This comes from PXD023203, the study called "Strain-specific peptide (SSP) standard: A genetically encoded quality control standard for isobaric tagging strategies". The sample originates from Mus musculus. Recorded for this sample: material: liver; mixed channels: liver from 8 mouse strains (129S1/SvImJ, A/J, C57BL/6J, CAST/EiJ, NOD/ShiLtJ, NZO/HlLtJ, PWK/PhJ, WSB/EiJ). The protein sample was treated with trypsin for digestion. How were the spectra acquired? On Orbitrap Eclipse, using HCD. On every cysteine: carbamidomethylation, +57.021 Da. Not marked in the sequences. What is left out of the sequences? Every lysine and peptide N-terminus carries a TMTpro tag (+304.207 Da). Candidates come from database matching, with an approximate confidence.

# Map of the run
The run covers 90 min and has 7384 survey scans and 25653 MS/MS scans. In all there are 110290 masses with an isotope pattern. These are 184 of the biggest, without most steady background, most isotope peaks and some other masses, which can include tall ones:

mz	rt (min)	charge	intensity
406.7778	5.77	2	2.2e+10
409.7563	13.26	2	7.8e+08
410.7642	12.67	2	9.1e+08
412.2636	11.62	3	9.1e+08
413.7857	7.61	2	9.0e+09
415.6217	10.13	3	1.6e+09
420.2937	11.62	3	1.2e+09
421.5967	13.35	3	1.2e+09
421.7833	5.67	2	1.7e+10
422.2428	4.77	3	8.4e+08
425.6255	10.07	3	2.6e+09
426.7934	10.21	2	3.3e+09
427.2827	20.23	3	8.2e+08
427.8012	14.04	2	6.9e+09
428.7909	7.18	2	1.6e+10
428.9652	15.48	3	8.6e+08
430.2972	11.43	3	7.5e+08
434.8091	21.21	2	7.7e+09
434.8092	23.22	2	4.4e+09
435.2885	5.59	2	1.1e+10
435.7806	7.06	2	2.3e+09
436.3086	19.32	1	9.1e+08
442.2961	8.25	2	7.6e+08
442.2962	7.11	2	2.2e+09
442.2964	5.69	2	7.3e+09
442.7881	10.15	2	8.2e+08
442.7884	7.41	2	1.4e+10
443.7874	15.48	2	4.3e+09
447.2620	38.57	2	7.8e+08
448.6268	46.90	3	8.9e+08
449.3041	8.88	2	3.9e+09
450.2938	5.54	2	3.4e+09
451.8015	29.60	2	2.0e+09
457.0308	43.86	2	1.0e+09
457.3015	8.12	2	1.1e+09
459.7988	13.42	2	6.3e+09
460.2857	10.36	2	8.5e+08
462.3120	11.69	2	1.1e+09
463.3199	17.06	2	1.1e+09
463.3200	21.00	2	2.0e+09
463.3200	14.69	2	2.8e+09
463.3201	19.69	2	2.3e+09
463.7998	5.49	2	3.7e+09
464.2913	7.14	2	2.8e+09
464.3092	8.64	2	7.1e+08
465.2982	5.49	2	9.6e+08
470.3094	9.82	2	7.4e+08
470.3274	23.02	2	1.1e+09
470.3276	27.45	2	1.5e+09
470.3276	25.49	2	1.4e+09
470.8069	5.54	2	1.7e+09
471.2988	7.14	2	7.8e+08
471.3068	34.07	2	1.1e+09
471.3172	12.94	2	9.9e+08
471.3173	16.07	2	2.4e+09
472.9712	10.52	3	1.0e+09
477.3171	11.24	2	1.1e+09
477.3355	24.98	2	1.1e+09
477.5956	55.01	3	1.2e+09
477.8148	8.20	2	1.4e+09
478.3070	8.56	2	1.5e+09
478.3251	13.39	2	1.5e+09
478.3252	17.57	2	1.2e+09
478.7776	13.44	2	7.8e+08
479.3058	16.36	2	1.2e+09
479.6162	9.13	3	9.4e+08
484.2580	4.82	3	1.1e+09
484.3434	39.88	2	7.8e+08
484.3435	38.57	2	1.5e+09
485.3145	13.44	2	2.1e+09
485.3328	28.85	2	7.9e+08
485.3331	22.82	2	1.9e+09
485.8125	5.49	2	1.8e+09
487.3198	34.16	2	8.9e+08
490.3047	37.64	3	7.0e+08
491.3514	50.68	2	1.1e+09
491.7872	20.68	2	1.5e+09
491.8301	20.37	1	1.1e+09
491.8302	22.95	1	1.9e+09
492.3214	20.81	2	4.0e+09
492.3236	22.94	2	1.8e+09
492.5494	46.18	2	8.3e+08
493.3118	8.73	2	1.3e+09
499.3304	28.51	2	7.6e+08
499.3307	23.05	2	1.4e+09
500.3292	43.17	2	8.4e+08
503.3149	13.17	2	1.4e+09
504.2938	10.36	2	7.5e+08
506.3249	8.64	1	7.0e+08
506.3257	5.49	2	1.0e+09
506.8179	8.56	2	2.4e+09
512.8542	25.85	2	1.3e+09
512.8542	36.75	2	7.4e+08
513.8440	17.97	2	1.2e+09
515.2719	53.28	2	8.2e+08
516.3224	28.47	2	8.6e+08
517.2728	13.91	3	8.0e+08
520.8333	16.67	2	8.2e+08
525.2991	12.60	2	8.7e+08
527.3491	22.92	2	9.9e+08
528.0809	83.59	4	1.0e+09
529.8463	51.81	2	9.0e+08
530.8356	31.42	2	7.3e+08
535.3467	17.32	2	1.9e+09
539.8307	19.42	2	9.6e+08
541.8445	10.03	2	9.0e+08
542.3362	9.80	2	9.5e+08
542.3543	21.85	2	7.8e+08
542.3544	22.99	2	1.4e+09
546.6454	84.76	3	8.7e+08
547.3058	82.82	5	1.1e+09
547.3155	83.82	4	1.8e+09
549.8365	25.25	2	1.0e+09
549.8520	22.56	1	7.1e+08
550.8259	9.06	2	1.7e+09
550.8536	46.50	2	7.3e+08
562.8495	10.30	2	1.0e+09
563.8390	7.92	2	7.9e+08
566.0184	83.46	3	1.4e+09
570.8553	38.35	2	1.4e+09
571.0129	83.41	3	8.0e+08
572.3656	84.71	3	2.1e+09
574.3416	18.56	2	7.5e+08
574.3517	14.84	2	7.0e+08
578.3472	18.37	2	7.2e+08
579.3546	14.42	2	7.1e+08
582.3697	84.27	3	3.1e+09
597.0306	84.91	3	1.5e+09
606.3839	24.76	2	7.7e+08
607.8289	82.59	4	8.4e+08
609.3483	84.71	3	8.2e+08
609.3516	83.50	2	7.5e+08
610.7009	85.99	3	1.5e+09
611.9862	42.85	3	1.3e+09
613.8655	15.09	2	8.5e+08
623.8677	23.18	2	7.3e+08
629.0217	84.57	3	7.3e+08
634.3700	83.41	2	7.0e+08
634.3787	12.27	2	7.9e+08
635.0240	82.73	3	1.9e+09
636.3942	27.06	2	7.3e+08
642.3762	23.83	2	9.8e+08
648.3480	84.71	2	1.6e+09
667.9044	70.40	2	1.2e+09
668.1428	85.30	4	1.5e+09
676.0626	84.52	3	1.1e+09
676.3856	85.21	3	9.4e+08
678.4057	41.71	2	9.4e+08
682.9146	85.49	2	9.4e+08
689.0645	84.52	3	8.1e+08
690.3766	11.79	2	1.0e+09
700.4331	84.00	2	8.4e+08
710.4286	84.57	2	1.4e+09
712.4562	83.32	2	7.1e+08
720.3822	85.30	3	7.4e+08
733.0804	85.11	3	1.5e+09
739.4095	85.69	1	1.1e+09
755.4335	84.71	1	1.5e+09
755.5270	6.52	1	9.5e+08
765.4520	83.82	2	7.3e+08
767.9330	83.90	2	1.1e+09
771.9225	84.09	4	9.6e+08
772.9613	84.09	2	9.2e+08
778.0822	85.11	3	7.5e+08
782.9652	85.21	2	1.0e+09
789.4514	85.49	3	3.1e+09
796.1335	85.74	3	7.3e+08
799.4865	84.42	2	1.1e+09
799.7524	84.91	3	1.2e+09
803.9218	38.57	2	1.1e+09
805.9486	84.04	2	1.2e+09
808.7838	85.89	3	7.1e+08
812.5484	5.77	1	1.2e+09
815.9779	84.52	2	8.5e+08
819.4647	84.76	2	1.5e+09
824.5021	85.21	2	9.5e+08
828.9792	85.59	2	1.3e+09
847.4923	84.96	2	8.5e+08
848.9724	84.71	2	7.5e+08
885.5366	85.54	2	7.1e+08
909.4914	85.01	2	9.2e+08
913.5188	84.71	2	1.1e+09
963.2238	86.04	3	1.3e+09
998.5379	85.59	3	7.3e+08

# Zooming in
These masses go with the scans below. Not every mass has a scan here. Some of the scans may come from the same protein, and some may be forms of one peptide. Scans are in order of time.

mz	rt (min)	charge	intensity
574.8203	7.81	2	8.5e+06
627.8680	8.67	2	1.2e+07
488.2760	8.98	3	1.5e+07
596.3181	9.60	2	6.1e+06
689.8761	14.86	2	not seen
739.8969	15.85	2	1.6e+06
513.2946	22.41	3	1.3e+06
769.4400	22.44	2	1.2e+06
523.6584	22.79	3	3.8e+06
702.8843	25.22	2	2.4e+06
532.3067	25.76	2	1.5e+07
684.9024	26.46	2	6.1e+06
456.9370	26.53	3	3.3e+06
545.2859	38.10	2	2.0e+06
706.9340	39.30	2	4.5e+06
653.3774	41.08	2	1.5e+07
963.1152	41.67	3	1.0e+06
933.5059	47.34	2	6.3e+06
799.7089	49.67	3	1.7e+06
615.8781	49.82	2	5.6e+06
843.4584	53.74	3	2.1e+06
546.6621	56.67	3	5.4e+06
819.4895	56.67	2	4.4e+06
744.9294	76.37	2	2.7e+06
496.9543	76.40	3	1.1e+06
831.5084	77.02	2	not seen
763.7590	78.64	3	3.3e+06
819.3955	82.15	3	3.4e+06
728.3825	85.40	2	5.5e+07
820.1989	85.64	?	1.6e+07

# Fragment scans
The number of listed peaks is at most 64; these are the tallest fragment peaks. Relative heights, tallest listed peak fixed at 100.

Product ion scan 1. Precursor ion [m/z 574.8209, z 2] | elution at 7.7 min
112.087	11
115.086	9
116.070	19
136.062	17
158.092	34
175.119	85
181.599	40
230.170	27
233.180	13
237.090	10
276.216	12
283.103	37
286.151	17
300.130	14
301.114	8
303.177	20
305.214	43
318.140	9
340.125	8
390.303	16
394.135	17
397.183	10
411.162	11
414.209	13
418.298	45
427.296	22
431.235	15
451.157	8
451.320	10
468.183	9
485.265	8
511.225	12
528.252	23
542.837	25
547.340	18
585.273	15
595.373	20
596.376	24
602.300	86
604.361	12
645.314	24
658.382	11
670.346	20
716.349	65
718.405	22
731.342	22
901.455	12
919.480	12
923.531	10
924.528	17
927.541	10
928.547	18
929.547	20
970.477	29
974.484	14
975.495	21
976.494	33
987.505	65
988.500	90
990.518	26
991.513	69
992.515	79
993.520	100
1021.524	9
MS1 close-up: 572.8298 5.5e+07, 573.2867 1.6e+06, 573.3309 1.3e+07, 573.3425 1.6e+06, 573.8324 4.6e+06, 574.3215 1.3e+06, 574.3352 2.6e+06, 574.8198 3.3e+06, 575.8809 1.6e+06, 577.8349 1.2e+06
Assignment: IEGNQGAR (confidence 0.99)
Ions assigned:
m/z 602.300: y6
m/z 175.119: y1
m/z 418.298: b1
m/z 305.214: cleaved tag
m/z 283.103: internal EGN-H2O
m/z 158.092: y1-NH3
m/z 528.252: y5-NH3
m/z 718.405: b4
m/z 731.342: y7
m/z 303.177: y3
m/z 547.340: b2
m/z 286.151: y3-NH3
m/z 390.303: a1
m/z 431.235: y4
m/z 585.273: y6-NH3
m/z 300.130: internal GNQ
m/z 414.209: y4-NH3
m/z 604.361: b3
m/z 112.087: imm R-NH3
m/z 301.114: internal EGN

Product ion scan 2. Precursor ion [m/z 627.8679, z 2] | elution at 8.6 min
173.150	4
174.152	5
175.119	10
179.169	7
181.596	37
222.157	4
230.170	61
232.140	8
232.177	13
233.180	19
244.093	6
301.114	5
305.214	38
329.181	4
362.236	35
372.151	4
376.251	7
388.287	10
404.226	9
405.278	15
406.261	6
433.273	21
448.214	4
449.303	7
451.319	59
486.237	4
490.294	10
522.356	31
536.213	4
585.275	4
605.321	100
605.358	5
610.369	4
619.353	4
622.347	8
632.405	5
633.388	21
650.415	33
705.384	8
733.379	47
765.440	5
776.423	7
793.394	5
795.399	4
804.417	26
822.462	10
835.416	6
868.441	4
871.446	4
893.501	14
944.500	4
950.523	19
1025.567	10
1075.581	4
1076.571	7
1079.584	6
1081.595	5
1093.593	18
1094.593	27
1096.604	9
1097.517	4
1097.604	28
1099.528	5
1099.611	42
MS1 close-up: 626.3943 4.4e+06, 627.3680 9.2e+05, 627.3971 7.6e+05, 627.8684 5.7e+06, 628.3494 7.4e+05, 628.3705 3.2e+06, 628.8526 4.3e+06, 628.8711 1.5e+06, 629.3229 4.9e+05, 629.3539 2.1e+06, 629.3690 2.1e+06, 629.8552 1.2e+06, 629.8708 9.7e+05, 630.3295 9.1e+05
Assignment: GAGDQAK (confidence 0.99)
Ions assigned:
m/z 605.321: b4
m/z 451.319: y1
m/z 733.379: b5
m/z 305.214: cleaved tag
m/z 362.236: b1
m/z 650.415: y3
m/z 522.356: y2
m/z 804.417: b6
m/z 433.273: b2
m/z 633.388: y3-NH3
m/z 405.278: a2
m/z 893.501: y6
m/z 822.462: y5
m/z 490.294: b3
m/z 705.384: a5
m/z 776.423: a6
m/z 244.093: internal DQ
m/z 301.114: internal GDQ
m/z 765.440: y4
m/z 632.405: y3-H2O
m/z 619.353: parent-NH3^2
m/z 372.151: internal AGDQ

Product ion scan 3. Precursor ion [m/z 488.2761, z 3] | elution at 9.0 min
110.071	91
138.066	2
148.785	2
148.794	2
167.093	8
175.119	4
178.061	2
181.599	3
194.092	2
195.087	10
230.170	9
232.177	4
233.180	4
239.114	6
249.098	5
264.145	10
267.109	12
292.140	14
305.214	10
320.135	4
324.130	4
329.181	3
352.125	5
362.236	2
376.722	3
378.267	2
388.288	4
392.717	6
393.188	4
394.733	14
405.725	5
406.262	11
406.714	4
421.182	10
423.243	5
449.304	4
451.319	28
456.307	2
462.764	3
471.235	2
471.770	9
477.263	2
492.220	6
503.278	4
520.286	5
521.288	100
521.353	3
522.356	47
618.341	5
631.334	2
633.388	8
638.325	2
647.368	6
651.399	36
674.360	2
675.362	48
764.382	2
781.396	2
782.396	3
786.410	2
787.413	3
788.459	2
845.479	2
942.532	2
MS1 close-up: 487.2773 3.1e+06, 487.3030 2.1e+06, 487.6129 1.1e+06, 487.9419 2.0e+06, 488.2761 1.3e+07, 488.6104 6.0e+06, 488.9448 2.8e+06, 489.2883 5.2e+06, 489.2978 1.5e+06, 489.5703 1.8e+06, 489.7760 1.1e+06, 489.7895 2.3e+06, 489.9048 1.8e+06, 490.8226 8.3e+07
Assignment: TDPGHEAK (confidence 0.99)
Ions assigned:
m/z 521.288: b2
m/z 110.071: imm H
m/z 675.362: b4
m/z 522.356: y2
m/z 651.399: y3
m/z 451.319: y1
m/z 292.140: internal PGH
m/z 394.733: y4^2
m/z 267.109: internal HE
m/z 406.262: b1
m/z 195.087: internal GH
m/z 305.214: cleaved tag
m/z 421.182: internal PGHE
m/z 471.770: y6^2
m/z 633.388: y3-H2O
m/z 167.093: internal GH-CO
m/z 647.368: a4
m/z 239.114: internal HE-CO
m/z 492.220: internal PGHEA
m/z 423.243: y5^2
m/z 249.098: internal HE-H2O
m/z 618.341: b3
m/z 503.278: b2-H2O
m/z 324.130: internal GHE
m/z 406.714: b5^2
m/z 462.764: y6-H2O^2
m/z 942.532: y6
m/z 788.459: y4
m/z 471.235: b6^2
m/z 845.479: y5
m/z 378.267: a1

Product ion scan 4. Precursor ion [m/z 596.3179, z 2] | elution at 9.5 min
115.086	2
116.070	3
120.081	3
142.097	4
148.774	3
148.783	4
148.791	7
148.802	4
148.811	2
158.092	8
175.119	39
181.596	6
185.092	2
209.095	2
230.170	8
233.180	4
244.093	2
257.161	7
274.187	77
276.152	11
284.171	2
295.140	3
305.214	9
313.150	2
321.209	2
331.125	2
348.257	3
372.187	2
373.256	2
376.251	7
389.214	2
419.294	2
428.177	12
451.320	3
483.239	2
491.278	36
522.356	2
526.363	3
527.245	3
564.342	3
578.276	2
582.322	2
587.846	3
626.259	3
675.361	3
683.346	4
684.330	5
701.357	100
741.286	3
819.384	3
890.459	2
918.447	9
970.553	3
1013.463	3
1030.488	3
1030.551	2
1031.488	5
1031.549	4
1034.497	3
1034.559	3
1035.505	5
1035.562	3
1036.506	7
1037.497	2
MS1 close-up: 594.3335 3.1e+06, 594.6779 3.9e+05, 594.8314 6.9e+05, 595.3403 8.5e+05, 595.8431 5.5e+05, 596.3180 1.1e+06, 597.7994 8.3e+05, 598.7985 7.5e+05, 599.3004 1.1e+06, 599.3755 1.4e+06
Assignment: ADPSQDVR (confidence 0.99)
Ions assigned:
m/z 701.357: y6
m/z 274.187: y2
m/z 175.119: y1
m/z 491.278: b2
m/z 428.177: internal DPSQ
m/z 918.447: b6
m/z 305.214: cleaved tag
m/z 158.092: y1-NH3
m/z 376.251: b1
m/z 257.161: y2-NH3
m/z 684.330: y6-NH3
m/z 683.346: y6-H2O
m/z 348.257: a1
m/z 527.245: internal PSQDV
m/z 675.361: b4
m/z 295.140: internal PSQ-H2O
m/z 389.214: y3
m/z 313.150: internal PSQ
m/z 372.187: y3-NH3
m/z 185.092: internal PS
m/z 244.093: internal QD
m/z 331.125: internal SQD

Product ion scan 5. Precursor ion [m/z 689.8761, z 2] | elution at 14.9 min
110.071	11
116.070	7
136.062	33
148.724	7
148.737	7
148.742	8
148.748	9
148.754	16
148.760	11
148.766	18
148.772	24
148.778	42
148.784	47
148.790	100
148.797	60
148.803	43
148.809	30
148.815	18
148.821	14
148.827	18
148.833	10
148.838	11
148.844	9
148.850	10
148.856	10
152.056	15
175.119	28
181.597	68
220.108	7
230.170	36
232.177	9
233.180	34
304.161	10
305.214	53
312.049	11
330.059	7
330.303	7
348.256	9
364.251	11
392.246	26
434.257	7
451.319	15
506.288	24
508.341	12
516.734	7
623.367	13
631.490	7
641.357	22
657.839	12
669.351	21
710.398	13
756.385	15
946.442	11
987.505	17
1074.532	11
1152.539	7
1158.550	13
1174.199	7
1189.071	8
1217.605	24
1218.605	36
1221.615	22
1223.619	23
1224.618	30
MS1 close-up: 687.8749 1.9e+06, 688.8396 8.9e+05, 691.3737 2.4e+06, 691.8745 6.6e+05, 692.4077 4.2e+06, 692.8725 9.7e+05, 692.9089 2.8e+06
Assignment: SGGYSS(fo)GK (confidence 0.40)
Ions assigned:
m/z 305.214: cleaved tag
m/z 392.246: b1
m/z 506.288: b3
m/z 641.357: a4
m/z 669.351: b4
m/z 987.505: y7
m/z 451.319: y1
m/z 756.385: b5
m/z 710.398: y4
m/z 623.367: y3
m/z 508.341: y2
m/z 364.251: a1

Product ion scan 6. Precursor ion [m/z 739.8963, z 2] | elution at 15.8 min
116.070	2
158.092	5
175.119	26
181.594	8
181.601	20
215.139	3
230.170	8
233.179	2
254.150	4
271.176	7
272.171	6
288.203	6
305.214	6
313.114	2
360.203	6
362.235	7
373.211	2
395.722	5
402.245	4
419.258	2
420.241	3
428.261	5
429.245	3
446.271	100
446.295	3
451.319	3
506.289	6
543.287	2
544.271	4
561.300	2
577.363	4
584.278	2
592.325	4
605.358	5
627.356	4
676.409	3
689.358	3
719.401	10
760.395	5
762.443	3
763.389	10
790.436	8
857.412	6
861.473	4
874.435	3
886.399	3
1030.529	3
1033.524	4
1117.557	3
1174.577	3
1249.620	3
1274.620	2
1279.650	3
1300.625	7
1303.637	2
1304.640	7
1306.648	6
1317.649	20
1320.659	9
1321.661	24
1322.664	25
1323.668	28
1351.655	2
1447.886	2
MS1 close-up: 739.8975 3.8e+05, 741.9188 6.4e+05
Assignment: GSGVNAAGDGTIR (confidence 0.99)
Ions assigned:
m/z 446.271: y4
m/z 175.119: y1
m/z 719.401: b5
m/z 790.436: b6
m/z 271.176: y2-NH3
m/z 362.235: b1
m/z 506.289: b3
m/z 305.214: cleaved tag
m/z 288.203: y2
m/z 857.412: y9-NH3
m/z 158.092: y1-NH3
m/z 605.358: b4
m/z 428.261: y4-H2O
m/z 760.395: y8
m/z 861.473: b7
m/z 577.363: a4
m/z 544.271: y5-NH3
m/z 1033.524: b9
m/z 874.435: y9
m/z 429.245: y4-NH3
m/z 1030.529: y11
m/z 689.358: y7
m/z 1117.557: y12
m/z 762.443: a6
m/z 215.139: internal TI
m/z 561.300: y5
m/z 543.287: y5-H2O

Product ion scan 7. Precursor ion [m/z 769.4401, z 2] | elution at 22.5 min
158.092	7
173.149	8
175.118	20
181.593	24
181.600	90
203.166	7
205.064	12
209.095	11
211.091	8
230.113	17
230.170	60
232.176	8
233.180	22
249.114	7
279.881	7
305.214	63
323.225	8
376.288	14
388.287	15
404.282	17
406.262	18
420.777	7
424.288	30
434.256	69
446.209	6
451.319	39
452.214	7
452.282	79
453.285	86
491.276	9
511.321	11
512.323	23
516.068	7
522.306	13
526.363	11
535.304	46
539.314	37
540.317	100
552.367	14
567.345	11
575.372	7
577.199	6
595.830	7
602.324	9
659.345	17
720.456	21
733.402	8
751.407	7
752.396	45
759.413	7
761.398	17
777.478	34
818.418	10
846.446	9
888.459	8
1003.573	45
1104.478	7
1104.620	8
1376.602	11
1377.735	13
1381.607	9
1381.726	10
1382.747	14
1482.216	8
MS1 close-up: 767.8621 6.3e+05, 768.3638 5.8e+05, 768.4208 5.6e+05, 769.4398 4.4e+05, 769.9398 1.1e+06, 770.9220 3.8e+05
Assignment: ETPEGPATK (confidence 0.99)
Ions assigned:
m/z 434.256: b1
m/z 305.214: cleaved tag
m/z 535.304: b2
m/z 1003.573: y7
m/z 451.319: y1
m/z 777.478: y5
m/z 720.456: y4
m/z 406.262: a1
m/z 761.398: b4
m/z 552.367: y2
m/z 818.418: b5
m/z 733.402: a4
m/z 1104.620: y8
m/z 452.214: internal PEGPA

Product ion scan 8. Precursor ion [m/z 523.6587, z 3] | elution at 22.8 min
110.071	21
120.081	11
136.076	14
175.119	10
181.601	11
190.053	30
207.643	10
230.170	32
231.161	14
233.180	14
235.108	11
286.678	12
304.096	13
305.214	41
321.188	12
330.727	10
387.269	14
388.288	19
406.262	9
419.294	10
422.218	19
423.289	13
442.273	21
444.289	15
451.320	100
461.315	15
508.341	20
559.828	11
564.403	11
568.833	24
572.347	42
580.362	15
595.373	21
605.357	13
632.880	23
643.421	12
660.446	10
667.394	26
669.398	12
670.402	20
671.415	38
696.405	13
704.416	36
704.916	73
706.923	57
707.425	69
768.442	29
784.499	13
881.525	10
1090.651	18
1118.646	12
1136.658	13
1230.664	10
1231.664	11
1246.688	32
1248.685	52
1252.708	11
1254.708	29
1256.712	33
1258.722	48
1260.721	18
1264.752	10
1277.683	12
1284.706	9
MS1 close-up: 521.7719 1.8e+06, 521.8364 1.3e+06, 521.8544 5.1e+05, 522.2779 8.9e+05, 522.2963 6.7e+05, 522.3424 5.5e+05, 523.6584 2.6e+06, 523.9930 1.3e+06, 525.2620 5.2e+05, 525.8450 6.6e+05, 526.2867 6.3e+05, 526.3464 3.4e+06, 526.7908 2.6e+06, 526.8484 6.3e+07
Assignment: RQVLTSEK (confidence 0.99)
Ions assigned:
m/z 451.320: y1
m/z 572.347: b2-NH3
m/z 305.214: cleaved tag
m/z 671.415: b3-NH3
m/z 768.442: y4
m/z 667.394: y3
m/z 1090.651: y7-H2O
m/z 461.315: b1
m/z 580.362: y2
m/z 231.161: b1^2
m/z 784.499: b4-NH3
m/z 1118.646: b7
m/z 286.678: b2-NH3^2
m/z 559.828: b7^2
m/z 881.525: y5
m/z 660.446: a3

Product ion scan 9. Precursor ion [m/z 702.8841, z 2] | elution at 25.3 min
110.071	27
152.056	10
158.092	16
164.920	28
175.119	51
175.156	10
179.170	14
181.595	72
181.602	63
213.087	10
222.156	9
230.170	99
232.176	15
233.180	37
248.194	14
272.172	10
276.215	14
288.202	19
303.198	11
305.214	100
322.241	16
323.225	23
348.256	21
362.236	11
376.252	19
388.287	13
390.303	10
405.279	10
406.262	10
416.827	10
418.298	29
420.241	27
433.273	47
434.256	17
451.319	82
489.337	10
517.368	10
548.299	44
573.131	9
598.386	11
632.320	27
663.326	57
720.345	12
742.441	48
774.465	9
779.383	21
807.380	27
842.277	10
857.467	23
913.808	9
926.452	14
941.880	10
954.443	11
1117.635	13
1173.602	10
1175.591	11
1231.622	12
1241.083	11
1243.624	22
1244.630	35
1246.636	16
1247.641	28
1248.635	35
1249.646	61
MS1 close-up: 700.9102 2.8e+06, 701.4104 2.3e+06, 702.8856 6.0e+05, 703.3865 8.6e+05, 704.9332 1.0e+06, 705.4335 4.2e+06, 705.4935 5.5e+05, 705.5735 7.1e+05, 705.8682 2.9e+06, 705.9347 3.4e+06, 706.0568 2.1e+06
Assignment: QDDGSFK (confidence 0.99)
Ions assigned:
m/z 305.214: cleaved tag
m/z 451.319: y1
m/z 663.326: b3
m/z 742.441: y4
m/z 433.273: b1
m/z 548.299: b2
m/z 807.380: b5
m/z 857.467: y5
m/z 779.383: a5
m/z 926.452: a6
m/z 720.345: b4
m/z 954.443: b6
m/z 598.386: y2
m/z 405.279: a1

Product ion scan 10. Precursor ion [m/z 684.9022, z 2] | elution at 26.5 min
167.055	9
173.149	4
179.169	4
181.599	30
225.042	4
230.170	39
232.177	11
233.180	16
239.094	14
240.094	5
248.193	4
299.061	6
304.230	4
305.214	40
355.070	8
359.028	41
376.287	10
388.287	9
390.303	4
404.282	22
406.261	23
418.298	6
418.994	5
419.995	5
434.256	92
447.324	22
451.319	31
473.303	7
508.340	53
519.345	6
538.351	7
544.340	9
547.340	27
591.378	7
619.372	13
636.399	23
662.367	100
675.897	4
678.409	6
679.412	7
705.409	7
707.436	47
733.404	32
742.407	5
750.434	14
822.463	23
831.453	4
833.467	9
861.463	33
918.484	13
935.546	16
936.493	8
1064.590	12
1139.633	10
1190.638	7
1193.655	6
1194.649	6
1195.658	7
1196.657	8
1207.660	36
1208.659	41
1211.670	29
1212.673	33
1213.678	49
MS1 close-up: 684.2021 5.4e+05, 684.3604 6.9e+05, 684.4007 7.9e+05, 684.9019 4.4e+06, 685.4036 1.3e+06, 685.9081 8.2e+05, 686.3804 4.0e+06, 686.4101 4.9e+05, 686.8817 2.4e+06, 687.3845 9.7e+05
Assignment: EIDAQGK (confidence 0.99)
Ions assigned:
m/z 662.367: b3
m/z 434.256: b1
m/z 508.340: y2
m/z 707.436: y4
m/z 305.214: cleaved tag
m/z 861.463: b5
m/z 733.404: b4
m/z 451.319: y1
m/z 547.340: b2
m/z 636.399: y3
m/z 406.261: a1
m/z 822.463: y5
m/z 935.546: y6
m/z 918.484: b6
m/z 619.372: y3-NH3
m/z 833.467: a5
m/z 705.409: a4
m/z 519.345: a2
m/z 675.897: parent-H2O^2

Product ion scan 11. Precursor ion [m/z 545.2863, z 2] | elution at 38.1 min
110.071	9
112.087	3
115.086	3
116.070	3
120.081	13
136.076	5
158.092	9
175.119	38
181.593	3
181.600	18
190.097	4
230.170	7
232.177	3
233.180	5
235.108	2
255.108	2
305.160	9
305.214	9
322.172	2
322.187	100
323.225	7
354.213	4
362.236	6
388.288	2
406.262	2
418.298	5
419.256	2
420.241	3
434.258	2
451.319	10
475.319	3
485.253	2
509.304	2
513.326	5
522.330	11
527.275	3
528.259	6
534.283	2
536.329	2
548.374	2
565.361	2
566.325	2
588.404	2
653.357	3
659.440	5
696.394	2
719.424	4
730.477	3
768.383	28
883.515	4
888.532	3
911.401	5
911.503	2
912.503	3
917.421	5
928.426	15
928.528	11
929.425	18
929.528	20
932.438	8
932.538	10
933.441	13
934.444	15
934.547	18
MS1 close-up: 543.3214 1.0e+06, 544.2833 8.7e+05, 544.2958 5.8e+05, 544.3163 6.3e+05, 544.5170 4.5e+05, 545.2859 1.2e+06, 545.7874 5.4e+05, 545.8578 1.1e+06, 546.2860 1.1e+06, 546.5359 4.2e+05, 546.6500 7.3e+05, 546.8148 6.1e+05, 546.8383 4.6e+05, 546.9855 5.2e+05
Assignment: GFGSDFR (confidence 0.75)
Ions assigned:
m/z 322.187: y2
m/z 175.119: y1
m/z 768.383: b5
m/z 120.081: imm F
m/z 158.092: y1-NH3
m/z 305.160: y2-NH3
m/z 305.214: cleaved tag
m/z 362.236: b1
m/z 653.357: b4
m/z 112.087: imm R-NH3
m/z 509.304: b2
m/z 566.325: b3

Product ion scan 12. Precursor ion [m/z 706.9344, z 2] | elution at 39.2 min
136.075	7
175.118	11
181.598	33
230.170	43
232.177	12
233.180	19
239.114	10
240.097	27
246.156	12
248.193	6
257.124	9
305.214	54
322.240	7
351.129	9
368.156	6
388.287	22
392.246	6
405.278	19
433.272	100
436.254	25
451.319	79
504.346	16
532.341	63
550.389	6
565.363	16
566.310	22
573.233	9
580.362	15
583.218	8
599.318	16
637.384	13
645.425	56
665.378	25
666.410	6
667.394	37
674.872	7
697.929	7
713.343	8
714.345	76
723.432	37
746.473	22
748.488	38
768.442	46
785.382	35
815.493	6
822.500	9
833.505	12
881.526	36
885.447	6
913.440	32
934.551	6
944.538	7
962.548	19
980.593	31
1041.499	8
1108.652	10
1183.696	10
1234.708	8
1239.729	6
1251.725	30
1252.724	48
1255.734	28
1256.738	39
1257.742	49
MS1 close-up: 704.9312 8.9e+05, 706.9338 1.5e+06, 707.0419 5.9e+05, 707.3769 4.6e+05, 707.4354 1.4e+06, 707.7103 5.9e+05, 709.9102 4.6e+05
Against scan 8, this peptide measures about 156.10 Da lighter. The peaks in common include scan 8's y1, y2, y3, y4 and y5. Moved by the same mass: scan 8's b7 to 962.548 (b6 here).
Assignment: QVLTSEK (confidence 0.99)
Ions assigned:
m/z 433.272: b1
m/z 451.319: y1
m/z 532.341: b2
m/z 645.425: b3
m/z 305.214: cleaved tag
m/z 768.442: y4
m/z 667.394: y3
m/z 881.526: y5
m/z 980.593: y6
m/z 746.473: b4
m/z 962.548: b6
m/z 405.278: a1
m/z 504.346: a2
m/z 580.362: y2
m/z 833.505: b5
m/z 697.929: parent-H2O^2
m/z 944.538: b6-H2O
m/z 934.551: a6
m/z 815.493: b5-H2O

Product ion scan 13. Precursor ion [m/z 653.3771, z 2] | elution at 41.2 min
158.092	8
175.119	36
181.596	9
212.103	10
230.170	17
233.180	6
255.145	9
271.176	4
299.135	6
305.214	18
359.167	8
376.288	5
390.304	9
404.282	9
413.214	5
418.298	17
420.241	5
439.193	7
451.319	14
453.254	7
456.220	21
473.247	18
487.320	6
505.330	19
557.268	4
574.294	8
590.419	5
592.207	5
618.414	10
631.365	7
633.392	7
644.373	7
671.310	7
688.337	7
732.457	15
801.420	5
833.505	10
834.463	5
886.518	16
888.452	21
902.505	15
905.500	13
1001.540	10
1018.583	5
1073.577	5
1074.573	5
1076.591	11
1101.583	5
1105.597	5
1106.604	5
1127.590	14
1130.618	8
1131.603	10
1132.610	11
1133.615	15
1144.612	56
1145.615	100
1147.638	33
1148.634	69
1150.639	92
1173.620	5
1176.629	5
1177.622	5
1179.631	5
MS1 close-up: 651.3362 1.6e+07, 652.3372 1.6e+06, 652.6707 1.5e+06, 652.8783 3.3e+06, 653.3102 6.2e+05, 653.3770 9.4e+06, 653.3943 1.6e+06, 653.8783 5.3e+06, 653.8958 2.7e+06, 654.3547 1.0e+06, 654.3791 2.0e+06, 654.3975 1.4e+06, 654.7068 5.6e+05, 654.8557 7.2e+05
Assignment: LSINTPNSR (confidence 0.99)
Ions assigned:
m/z 175.119: y1
m/z 888.452: y8
m/z 456.220: y4-NH3
m/z 505.330: b2
m/z 305.214: cleaved tag
m/z 473.247: y4
m/z 418.298: b1
m/z 732.457: b4
m/z 833.505: b5
m/z 618.414: b3
m/z 390.304: a1
m/z 359.167: y3-NH3
m/z 574.294: y5
m/z 158.092: y1-NH3
m/z 671.310: y6-NH3
m/z 644.373: parent-H2O^2
m/z 688.337: y6
m/z 487.320: b2-H2O
m/z 299.135: internal PNS
m/z 801.420: y7
m/z 590.419: a3
m/z 557.268: y5-NH3
Likely interfering peptide: VTQSNAILR (2+, m/z 653.39): b3 633.392, b5 834.463, y8 902.505, b6 905.500, b7 1018.583

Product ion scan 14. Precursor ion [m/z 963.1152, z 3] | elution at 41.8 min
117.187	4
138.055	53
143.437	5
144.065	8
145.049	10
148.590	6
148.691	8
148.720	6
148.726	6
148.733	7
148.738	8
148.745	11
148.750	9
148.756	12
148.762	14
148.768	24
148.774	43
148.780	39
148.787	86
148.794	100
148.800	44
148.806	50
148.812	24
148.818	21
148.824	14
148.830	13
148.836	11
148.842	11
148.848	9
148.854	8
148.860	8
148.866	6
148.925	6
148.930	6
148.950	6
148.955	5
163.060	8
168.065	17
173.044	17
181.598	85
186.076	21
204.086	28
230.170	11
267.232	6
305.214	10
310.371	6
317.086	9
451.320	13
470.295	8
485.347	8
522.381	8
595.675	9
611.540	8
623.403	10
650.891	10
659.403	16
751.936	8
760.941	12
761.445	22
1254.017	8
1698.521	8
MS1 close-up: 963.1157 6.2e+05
Assignment: no reliable match

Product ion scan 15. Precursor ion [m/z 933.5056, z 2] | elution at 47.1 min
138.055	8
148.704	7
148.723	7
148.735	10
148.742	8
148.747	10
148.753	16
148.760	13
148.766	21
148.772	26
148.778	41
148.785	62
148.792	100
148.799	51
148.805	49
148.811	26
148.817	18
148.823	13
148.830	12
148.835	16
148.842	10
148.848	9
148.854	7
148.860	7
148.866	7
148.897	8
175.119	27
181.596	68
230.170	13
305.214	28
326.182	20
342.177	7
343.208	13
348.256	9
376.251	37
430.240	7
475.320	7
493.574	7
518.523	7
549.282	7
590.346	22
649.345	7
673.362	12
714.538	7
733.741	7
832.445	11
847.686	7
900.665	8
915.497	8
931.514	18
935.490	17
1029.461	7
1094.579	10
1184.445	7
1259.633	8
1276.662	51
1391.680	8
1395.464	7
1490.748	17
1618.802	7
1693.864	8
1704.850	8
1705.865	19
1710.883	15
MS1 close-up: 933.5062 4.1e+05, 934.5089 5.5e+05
Assignment: AVDNQVYVATASPAR (confidence 0.99)
Ions assigned:
m/z 1276.662: y12
m/z 376.251: b1
m/z 305.214: cleaved tag
m/z 175.119: y1
m/z 590.346: b3
m/z 326.182: y3-NH3
m/z 931.514: b6
m/z 935.490: y9
m/z 1490.748: y14
m/z 343.208: y3
m/z 673.362: y7
m/z 832.445: b5
m/z 1094.579: b7
m/z 348.256: a1
m/z 1391.680: y13
m/z 1259.633: y12-NH3
m/z 475.320: b2
m/z 342.177: internal NQV
m/z 430.240: y4

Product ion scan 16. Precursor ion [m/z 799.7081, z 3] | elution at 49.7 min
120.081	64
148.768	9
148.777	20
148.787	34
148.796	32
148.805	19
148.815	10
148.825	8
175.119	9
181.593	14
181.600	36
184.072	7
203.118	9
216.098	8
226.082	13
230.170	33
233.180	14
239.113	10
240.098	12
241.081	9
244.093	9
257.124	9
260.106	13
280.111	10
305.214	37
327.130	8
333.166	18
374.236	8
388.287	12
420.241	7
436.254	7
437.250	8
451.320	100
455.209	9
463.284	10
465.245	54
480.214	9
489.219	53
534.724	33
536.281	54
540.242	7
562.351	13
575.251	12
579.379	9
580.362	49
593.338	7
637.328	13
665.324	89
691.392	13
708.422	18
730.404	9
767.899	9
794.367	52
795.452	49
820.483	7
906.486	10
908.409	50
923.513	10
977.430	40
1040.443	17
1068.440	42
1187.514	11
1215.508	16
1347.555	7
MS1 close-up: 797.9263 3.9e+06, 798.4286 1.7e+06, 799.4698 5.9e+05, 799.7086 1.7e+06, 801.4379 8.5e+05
Assignment: CAEENCFMQQSQEK (confidence 0.99)
Ions assigned:
m/z 451.320: y1
m/z 665.324: b3
m/z 120.081: imm F
m/z 465.245: b1
m/z 536.281: b2
m/z 794.367: b4
m/z 908.409: b5
m/z 795.452: y4
m/z 580.362: y2
m/z 1068.440: b6
m/z 305.214: cleaved tag
m/z 708.422: y3
m/z 1040.443: a6
m/z 1215.508: b7
m/z 226.082: internal EN-H2O
m/z 637.328: a3
m/z 562.351: y2-H2O
m/z 691.392: y3-NH3
m/z 260.106: internal MQ
m/z 1187.514: a7
m/z 906.486: y5-NH3
m/z 923.513: y5
m/z 244.093: internal EN
m/z 257.124: internal QQ
m/z 437.250: a1
m/z 216.098: internal QS

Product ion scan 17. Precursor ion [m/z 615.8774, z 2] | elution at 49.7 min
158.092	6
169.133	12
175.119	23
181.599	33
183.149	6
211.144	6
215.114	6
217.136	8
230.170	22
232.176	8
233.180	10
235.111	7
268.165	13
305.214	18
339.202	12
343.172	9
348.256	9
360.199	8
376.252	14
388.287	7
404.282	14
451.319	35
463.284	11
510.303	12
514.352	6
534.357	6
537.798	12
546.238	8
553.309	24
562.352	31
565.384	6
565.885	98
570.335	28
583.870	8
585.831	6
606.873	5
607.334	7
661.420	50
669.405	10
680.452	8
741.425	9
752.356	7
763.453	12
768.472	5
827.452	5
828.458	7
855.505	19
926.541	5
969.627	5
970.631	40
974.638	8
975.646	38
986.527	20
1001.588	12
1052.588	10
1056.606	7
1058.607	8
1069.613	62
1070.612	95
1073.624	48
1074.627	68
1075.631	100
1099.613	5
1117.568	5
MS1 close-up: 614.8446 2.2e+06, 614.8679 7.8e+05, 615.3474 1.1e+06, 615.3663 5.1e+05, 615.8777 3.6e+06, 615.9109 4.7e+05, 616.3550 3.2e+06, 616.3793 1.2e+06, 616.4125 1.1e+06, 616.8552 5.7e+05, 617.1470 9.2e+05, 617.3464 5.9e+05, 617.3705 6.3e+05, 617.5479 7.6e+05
Assignment: ASVVPLGAGR (confidence 0.99)
Ions assigned:
m/z 661.420: b4
m/z 562.352: b3
m/z 570.335: y6
m/z 553.309: y6-NH3
m/z 175.119: y1
m/z 855.505: y9
m/z 305.214: cleaved tag
m/z 376.252: b1
m/z 268.165: internal PLG
m/z 339.202: internal PLGA
m/z 463.284: b2
m/z 669.405: y7
m/z 343.172: y4-NH3
m/z 348.256: a1
m/z 360.199: y4
m/z 158.092: y1-NH3
m/z 215.114: y2-NH3
m/z 534.357: a3
m/z 768.472: y8
m/z 606.873: parent-H2O^2

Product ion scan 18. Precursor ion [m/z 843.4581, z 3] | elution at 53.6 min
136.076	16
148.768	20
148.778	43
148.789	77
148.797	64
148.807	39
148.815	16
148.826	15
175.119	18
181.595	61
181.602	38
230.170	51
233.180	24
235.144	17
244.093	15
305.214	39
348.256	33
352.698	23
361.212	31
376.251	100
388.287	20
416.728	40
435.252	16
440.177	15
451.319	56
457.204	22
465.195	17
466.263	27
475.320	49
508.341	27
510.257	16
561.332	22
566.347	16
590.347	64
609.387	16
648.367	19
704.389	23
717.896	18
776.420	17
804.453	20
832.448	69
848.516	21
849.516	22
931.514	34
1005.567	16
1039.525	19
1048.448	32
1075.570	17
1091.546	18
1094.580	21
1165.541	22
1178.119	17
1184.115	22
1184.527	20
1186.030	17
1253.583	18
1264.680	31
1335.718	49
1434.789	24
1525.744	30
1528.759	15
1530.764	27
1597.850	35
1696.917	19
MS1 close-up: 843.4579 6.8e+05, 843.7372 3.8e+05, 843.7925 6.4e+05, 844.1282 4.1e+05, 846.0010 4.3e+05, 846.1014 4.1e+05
Compared with scan 15, the neutral mass is about 662.36 Da heavier. The peaks in common include that scan's b1, b2, b3, b5, b6 and b7. Moved by the same mass: scan 15's y3 to 1005.567 (y6 here), y7 to 1335.718 (y10 here), y9 to 1597.850 (y12 here).
Assignment: AVDNQVYVATASPARDDK (confidence 0.99)
Ions assigned:
m/z 376.251: b1
m/z 832.448: b5
m/z 590.347: b3
m/z 451.319: y1
m/z 1335.718: y10
m/z 475.320: b2
m/z 305.214: cleaved tag
m/z 1597.850: y12
m/z 931.514: b6
m/z 348.256: a1
m/z 1264.680: b9
m/z 1434.789: y11
m/z 704.389: b4
m/z 457.204: internal VDNQ
m/z 1094.580: b7
m/z 804.453: a5
m/z 1696.917: y13
m/z 1039.525: b17^2
m/z 717.896: y11^2
m/z 1075.570: y7-NH3
m/z 136.076: imm Y
m/z 566.347: y2
m/z 1005.567: y6

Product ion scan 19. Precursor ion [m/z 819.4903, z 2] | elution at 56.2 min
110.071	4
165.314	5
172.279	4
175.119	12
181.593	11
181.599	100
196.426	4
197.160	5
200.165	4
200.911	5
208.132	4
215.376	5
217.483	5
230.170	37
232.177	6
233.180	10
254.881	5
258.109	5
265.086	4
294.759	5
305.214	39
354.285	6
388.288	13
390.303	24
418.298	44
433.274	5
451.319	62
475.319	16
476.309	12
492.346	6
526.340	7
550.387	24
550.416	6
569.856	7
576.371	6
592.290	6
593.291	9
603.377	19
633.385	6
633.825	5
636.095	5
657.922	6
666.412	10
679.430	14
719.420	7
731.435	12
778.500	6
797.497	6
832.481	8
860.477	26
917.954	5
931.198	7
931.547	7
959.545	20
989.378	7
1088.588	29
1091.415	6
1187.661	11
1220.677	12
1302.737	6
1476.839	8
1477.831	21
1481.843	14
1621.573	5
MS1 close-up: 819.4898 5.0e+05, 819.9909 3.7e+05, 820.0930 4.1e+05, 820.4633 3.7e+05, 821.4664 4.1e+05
Assignment: IGQQEVEVK (confidence 0.99)
Ions assigned:
m/z 451.319: y1
m/z 418.298: b1
m/z 305.214: cleaved tag
m/z 1088.588: b7
m/z 860.477: b5
m/z 550.387: y2
m/z 390.303: a1
m/z 959.545: b6
m/z 603.377: b3
m/z 475.319: b2
m/z 679.430: y3
m/z 1220.677: y8
m/z 731.435: b4
m/z 1187.661: b8
m/z 832.481: a5
m/z 931.547: a6
m/z 778.500: y4

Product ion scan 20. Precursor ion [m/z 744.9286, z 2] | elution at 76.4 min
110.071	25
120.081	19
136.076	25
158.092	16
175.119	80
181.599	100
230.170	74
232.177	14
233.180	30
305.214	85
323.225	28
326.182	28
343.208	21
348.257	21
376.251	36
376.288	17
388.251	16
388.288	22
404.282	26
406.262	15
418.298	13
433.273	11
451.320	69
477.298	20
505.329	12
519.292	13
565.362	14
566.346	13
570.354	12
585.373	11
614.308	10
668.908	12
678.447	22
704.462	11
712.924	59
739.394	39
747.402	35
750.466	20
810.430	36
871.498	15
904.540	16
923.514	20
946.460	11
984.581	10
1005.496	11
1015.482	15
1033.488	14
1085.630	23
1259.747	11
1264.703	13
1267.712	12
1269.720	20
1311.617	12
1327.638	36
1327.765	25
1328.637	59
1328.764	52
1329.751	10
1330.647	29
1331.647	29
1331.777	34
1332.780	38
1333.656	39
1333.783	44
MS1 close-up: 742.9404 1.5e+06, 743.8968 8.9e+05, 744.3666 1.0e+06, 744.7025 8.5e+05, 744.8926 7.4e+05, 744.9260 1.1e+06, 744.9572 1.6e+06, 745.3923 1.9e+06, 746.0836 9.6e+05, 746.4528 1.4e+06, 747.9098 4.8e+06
Assignment: ATFDAIS(fo)K (confidence 0.90)
Ions assigned:
m/z 305.214: cleaved tag
m/z 451.320: y1
m/z 739.394: b4
m/z 376.251: b1
m/z 810.430: b5
m/z 348.257: a1
m/z 923.514: b6
m/z 750.466: y4
m/z 477.298: b2
m/z 120.081: imm F
m/z 566.346: y2

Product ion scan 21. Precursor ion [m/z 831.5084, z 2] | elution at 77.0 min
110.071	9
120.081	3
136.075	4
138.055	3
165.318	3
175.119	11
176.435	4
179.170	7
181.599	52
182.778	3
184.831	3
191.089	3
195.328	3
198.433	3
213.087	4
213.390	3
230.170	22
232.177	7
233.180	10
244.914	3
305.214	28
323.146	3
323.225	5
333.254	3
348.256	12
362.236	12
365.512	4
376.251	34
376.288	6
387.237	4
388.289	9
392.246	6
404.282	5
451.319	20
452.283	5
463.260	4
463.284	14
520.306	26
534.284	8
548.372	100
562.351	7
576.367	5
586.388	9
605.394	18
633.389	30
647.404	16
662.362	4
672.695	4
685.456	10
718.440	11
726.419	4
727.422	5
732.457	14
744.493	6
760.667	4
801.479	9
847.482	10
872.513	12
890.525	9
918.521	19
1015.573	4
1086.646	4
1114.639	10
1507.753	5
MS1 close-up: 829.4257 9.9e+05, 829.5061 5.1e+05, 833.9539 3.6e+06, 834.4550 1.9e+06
Assignment: GTGIVS(fo)APVPK (confidence 0.90)
Ions assigned:
m/z 548.372: y2
m/z 633.389: b4
m/z 305.214: cleaved tag
m/z 520.306: b3
m/z 451.319: y1
m/z 918.521: b7
m/z 605.394: a4
m/z 463.284: b2
m/z 732.457: b5
m/z 362.236: b1
m/z 847.482: b6
m/z 1114.639: b9
m/z 890.525: a7
m/z 744.493: y4
m/z 1086.646: a9
m/z 1015.573: b8

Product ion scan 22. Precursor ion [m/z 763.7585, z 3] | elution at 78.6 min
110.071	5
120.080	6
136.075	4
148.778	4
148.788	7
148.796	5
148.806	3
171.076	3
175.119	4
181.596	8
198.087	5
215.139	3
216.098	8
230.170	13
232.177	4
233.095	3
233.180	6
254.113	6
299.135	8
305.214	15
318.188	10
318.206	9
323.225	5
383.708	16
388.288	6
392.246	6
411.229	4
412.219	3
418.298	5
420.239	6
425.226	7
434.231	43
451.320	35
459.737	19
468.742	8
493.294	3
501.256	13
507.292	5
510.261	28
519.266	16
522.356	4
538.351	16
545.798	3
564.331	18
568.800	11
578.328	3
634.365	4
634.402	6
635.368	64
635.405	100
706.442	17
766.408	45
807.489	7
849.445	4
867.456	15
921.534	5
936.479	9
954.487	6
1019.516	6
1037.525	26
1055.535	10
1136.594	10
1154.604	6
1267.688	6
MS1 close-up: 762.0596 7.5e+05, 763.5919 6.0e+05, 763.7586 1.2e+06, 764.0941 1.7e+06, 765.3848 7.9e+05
Assignment: STAAMTSTVLTNTAPSK (confidence 0.99)
Ions assigned:
m/z 635.405: y3
m/z 635.368: b4
m/z 766.408: b5
m/z 451.320: y1
m/z 1037.525: b8-H2O
m/z 564.331: b3
m/z 706.442: y4
m/z 538.351: y2
m/z 867.456: b6
m/z 305.214: cleaved tag
m/z 1055.535: b8
m/z 1136.594: b9-H2O
m/z 936.479: b7-H2O
m/z 318.206: y3^2
m/z 216.098: internal TN
m/z 807.489: y5
m/z 954.487: b7
m/z 1154.604: b9
m/z 392.246: b1
m/z 1267.688: b10
m/z 198.087: internal TN-H2O
m/z 921.534: y6
m/z 849.445: b6-H2O
m/z 233.095: internal MT
m/z 493.294: b2
m/z 215.139: internal LT

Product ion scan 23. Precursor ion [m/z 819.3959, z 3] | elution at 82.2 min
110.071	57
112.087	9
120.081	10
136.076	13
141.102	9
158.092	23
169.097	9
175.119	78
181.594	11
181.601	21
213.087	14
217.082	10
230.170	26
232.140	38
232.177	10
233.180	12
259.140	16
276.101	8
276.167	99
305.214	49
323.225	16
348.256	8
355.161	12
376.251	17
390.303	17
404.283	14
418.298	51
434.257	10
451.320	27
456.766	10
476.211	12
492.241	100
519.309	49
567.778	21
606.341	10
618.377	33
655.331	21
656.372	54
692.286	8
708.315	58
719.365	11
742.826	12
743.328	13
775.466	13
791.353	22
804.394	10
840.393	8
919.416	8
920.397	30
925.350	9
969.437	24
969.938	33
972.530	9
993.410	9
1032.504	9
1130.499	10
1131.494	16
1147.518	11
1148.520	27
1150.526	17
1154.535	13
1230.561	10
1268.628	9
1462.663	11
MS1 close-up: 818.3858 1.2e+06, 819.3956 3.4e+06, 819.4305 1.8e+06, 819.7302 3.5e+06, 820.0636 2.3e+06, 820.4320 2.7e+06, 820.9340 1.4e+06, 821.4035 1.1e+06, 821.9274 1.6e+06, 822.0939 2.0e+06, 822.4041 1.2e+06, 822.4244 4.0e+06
Assignment: VDVPAADLSDQVPDTDSETR with a sodium ion in place of a proton (+21.982 Da) (unlocalised) (confidence 0.90)
Ions assigned:
m/z 492.241: y4
m/z 276.167: y2
m/z 175.119: y1
m/z 708.315: y6
m/z 519.309: b2
m/z 305.214: cleaved tag
m/z 969.938: y18^2 iso1
m/z 618.377: b3
m/z 920.397: y8
m/z 969.437: y18^2
m/z 158.092: y1-NH3
m/z 259.140: y2-NH3
m/z 404.283: b1
m/z 213.087: internal PD
m/z 743.328: y13^2 iso1
m/z 355.161: internal PAAD
m/z 742.826: y13^2
m/z 1147.518: y10
m/z 1130.499: y10-NH3
m/z 217.082: internal DT
m/z 972.530: b7
m/z 169.097: internal PA
m/z 112.087: imm R-NH3
m/z 141.102: internal PA-CO

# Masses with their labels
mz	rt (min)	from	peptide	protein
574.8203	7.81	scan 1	IEGNQGAR	C3
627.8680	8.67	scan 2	GAGDQAK	Mavs
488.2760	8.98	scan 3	TDPGHEAK	C3
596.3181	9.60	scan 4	ADPSQDVR	Col6a1
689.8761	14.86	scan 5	SGGYSS(fo)GK (only a guess)	Pdia6, if the peptide is right
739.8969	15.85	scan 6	GSGVNAAGDGTIR	Tgm1
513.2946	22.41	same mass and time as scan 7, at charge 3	ETPEGPATK	Mavs
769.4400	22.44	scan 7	ETPEGPATK	Mavs
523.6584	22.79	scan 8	RQVLTSEK	C3
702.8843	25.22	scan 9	QDDGSFK	Tgm1
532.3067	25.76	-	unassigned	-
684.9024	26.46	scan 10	EIDAQGK	Tomm70
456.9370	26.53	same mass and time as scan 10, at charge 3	EIDAQGK	Tomm70
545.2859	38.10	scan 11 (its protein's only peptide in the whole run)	GFGSDFR (uncertain)	Hexb, if the peptide is right (rests on one peptide)
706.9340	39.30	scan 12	QVLTSEK	C3
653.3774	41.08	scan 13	LSINTPNSR	C3
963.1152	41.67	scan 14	unassigned	-
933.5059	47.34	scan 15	AVDNQVYVATASPAR	Nit2
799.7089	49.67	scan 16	CAEENCFMQQSQEK	C3
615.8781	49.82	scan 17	ASVVPLGAGR	Ebp
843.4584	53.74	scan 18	AVDNQVYVATASPARDDK	Nit2
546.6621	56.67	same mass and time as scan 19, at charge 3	IGQQEVEVK	C3
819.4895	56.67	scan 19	IGQQEVEVK	C3
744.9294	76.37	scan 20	ATFDAIS(fo)K	Rps2
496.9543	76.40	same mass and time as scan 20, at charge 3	ATFDAIS(fo)K	Rps2
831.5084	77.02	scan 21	GTGIVS(fo)APVPK	Rps2
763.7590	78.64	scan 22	STAAMTSTVLTNTAPSK	Mavs
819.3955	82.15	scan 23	VDVPAADLSDQVPDTDSETR, carrying a sodium ion in place of a proton (+21.982 Da) at an undetermined site	C3
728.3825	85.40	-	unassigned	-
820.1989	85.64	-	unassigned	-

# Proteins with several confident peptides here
- Scans 1, 3, 8, 12, 13, 16, 19 and 23: 8 peptides of Complement C3 (C3, P01027). These scans cover residues 67-74, 409-417, 479-486, 584-591, 905-913, 960-979 and 1513-1526 of its 1663 residues.
- Scans 2, 7 and 22: 3 peptides of Mitochondrial antiviral-signaling protein (Mavs, Q8VCF0). These scans cover residues 264-270, 309-325 and 363-371 of its 503 residues.
- Scans 6 and 9: 2 peptides of Protein-glutamine gamma-glutamyltransferase K (Tgm1, Q9JLF6). These scans cover residues 93-105 and 507-513 of its 815 residues.
- Scans 15 and 18: 2 peptides of Omega-amidase NIT2 (Nit2, Q9JHW2). These scans cover residues 196-213 of its 276 residues.
- Scans 20 and 21: 2 peptides of Small ribosomal subunit protein uS5 (Rps2, P25444). These scans cover residues 201-211 and 239-246 of its 293 residues.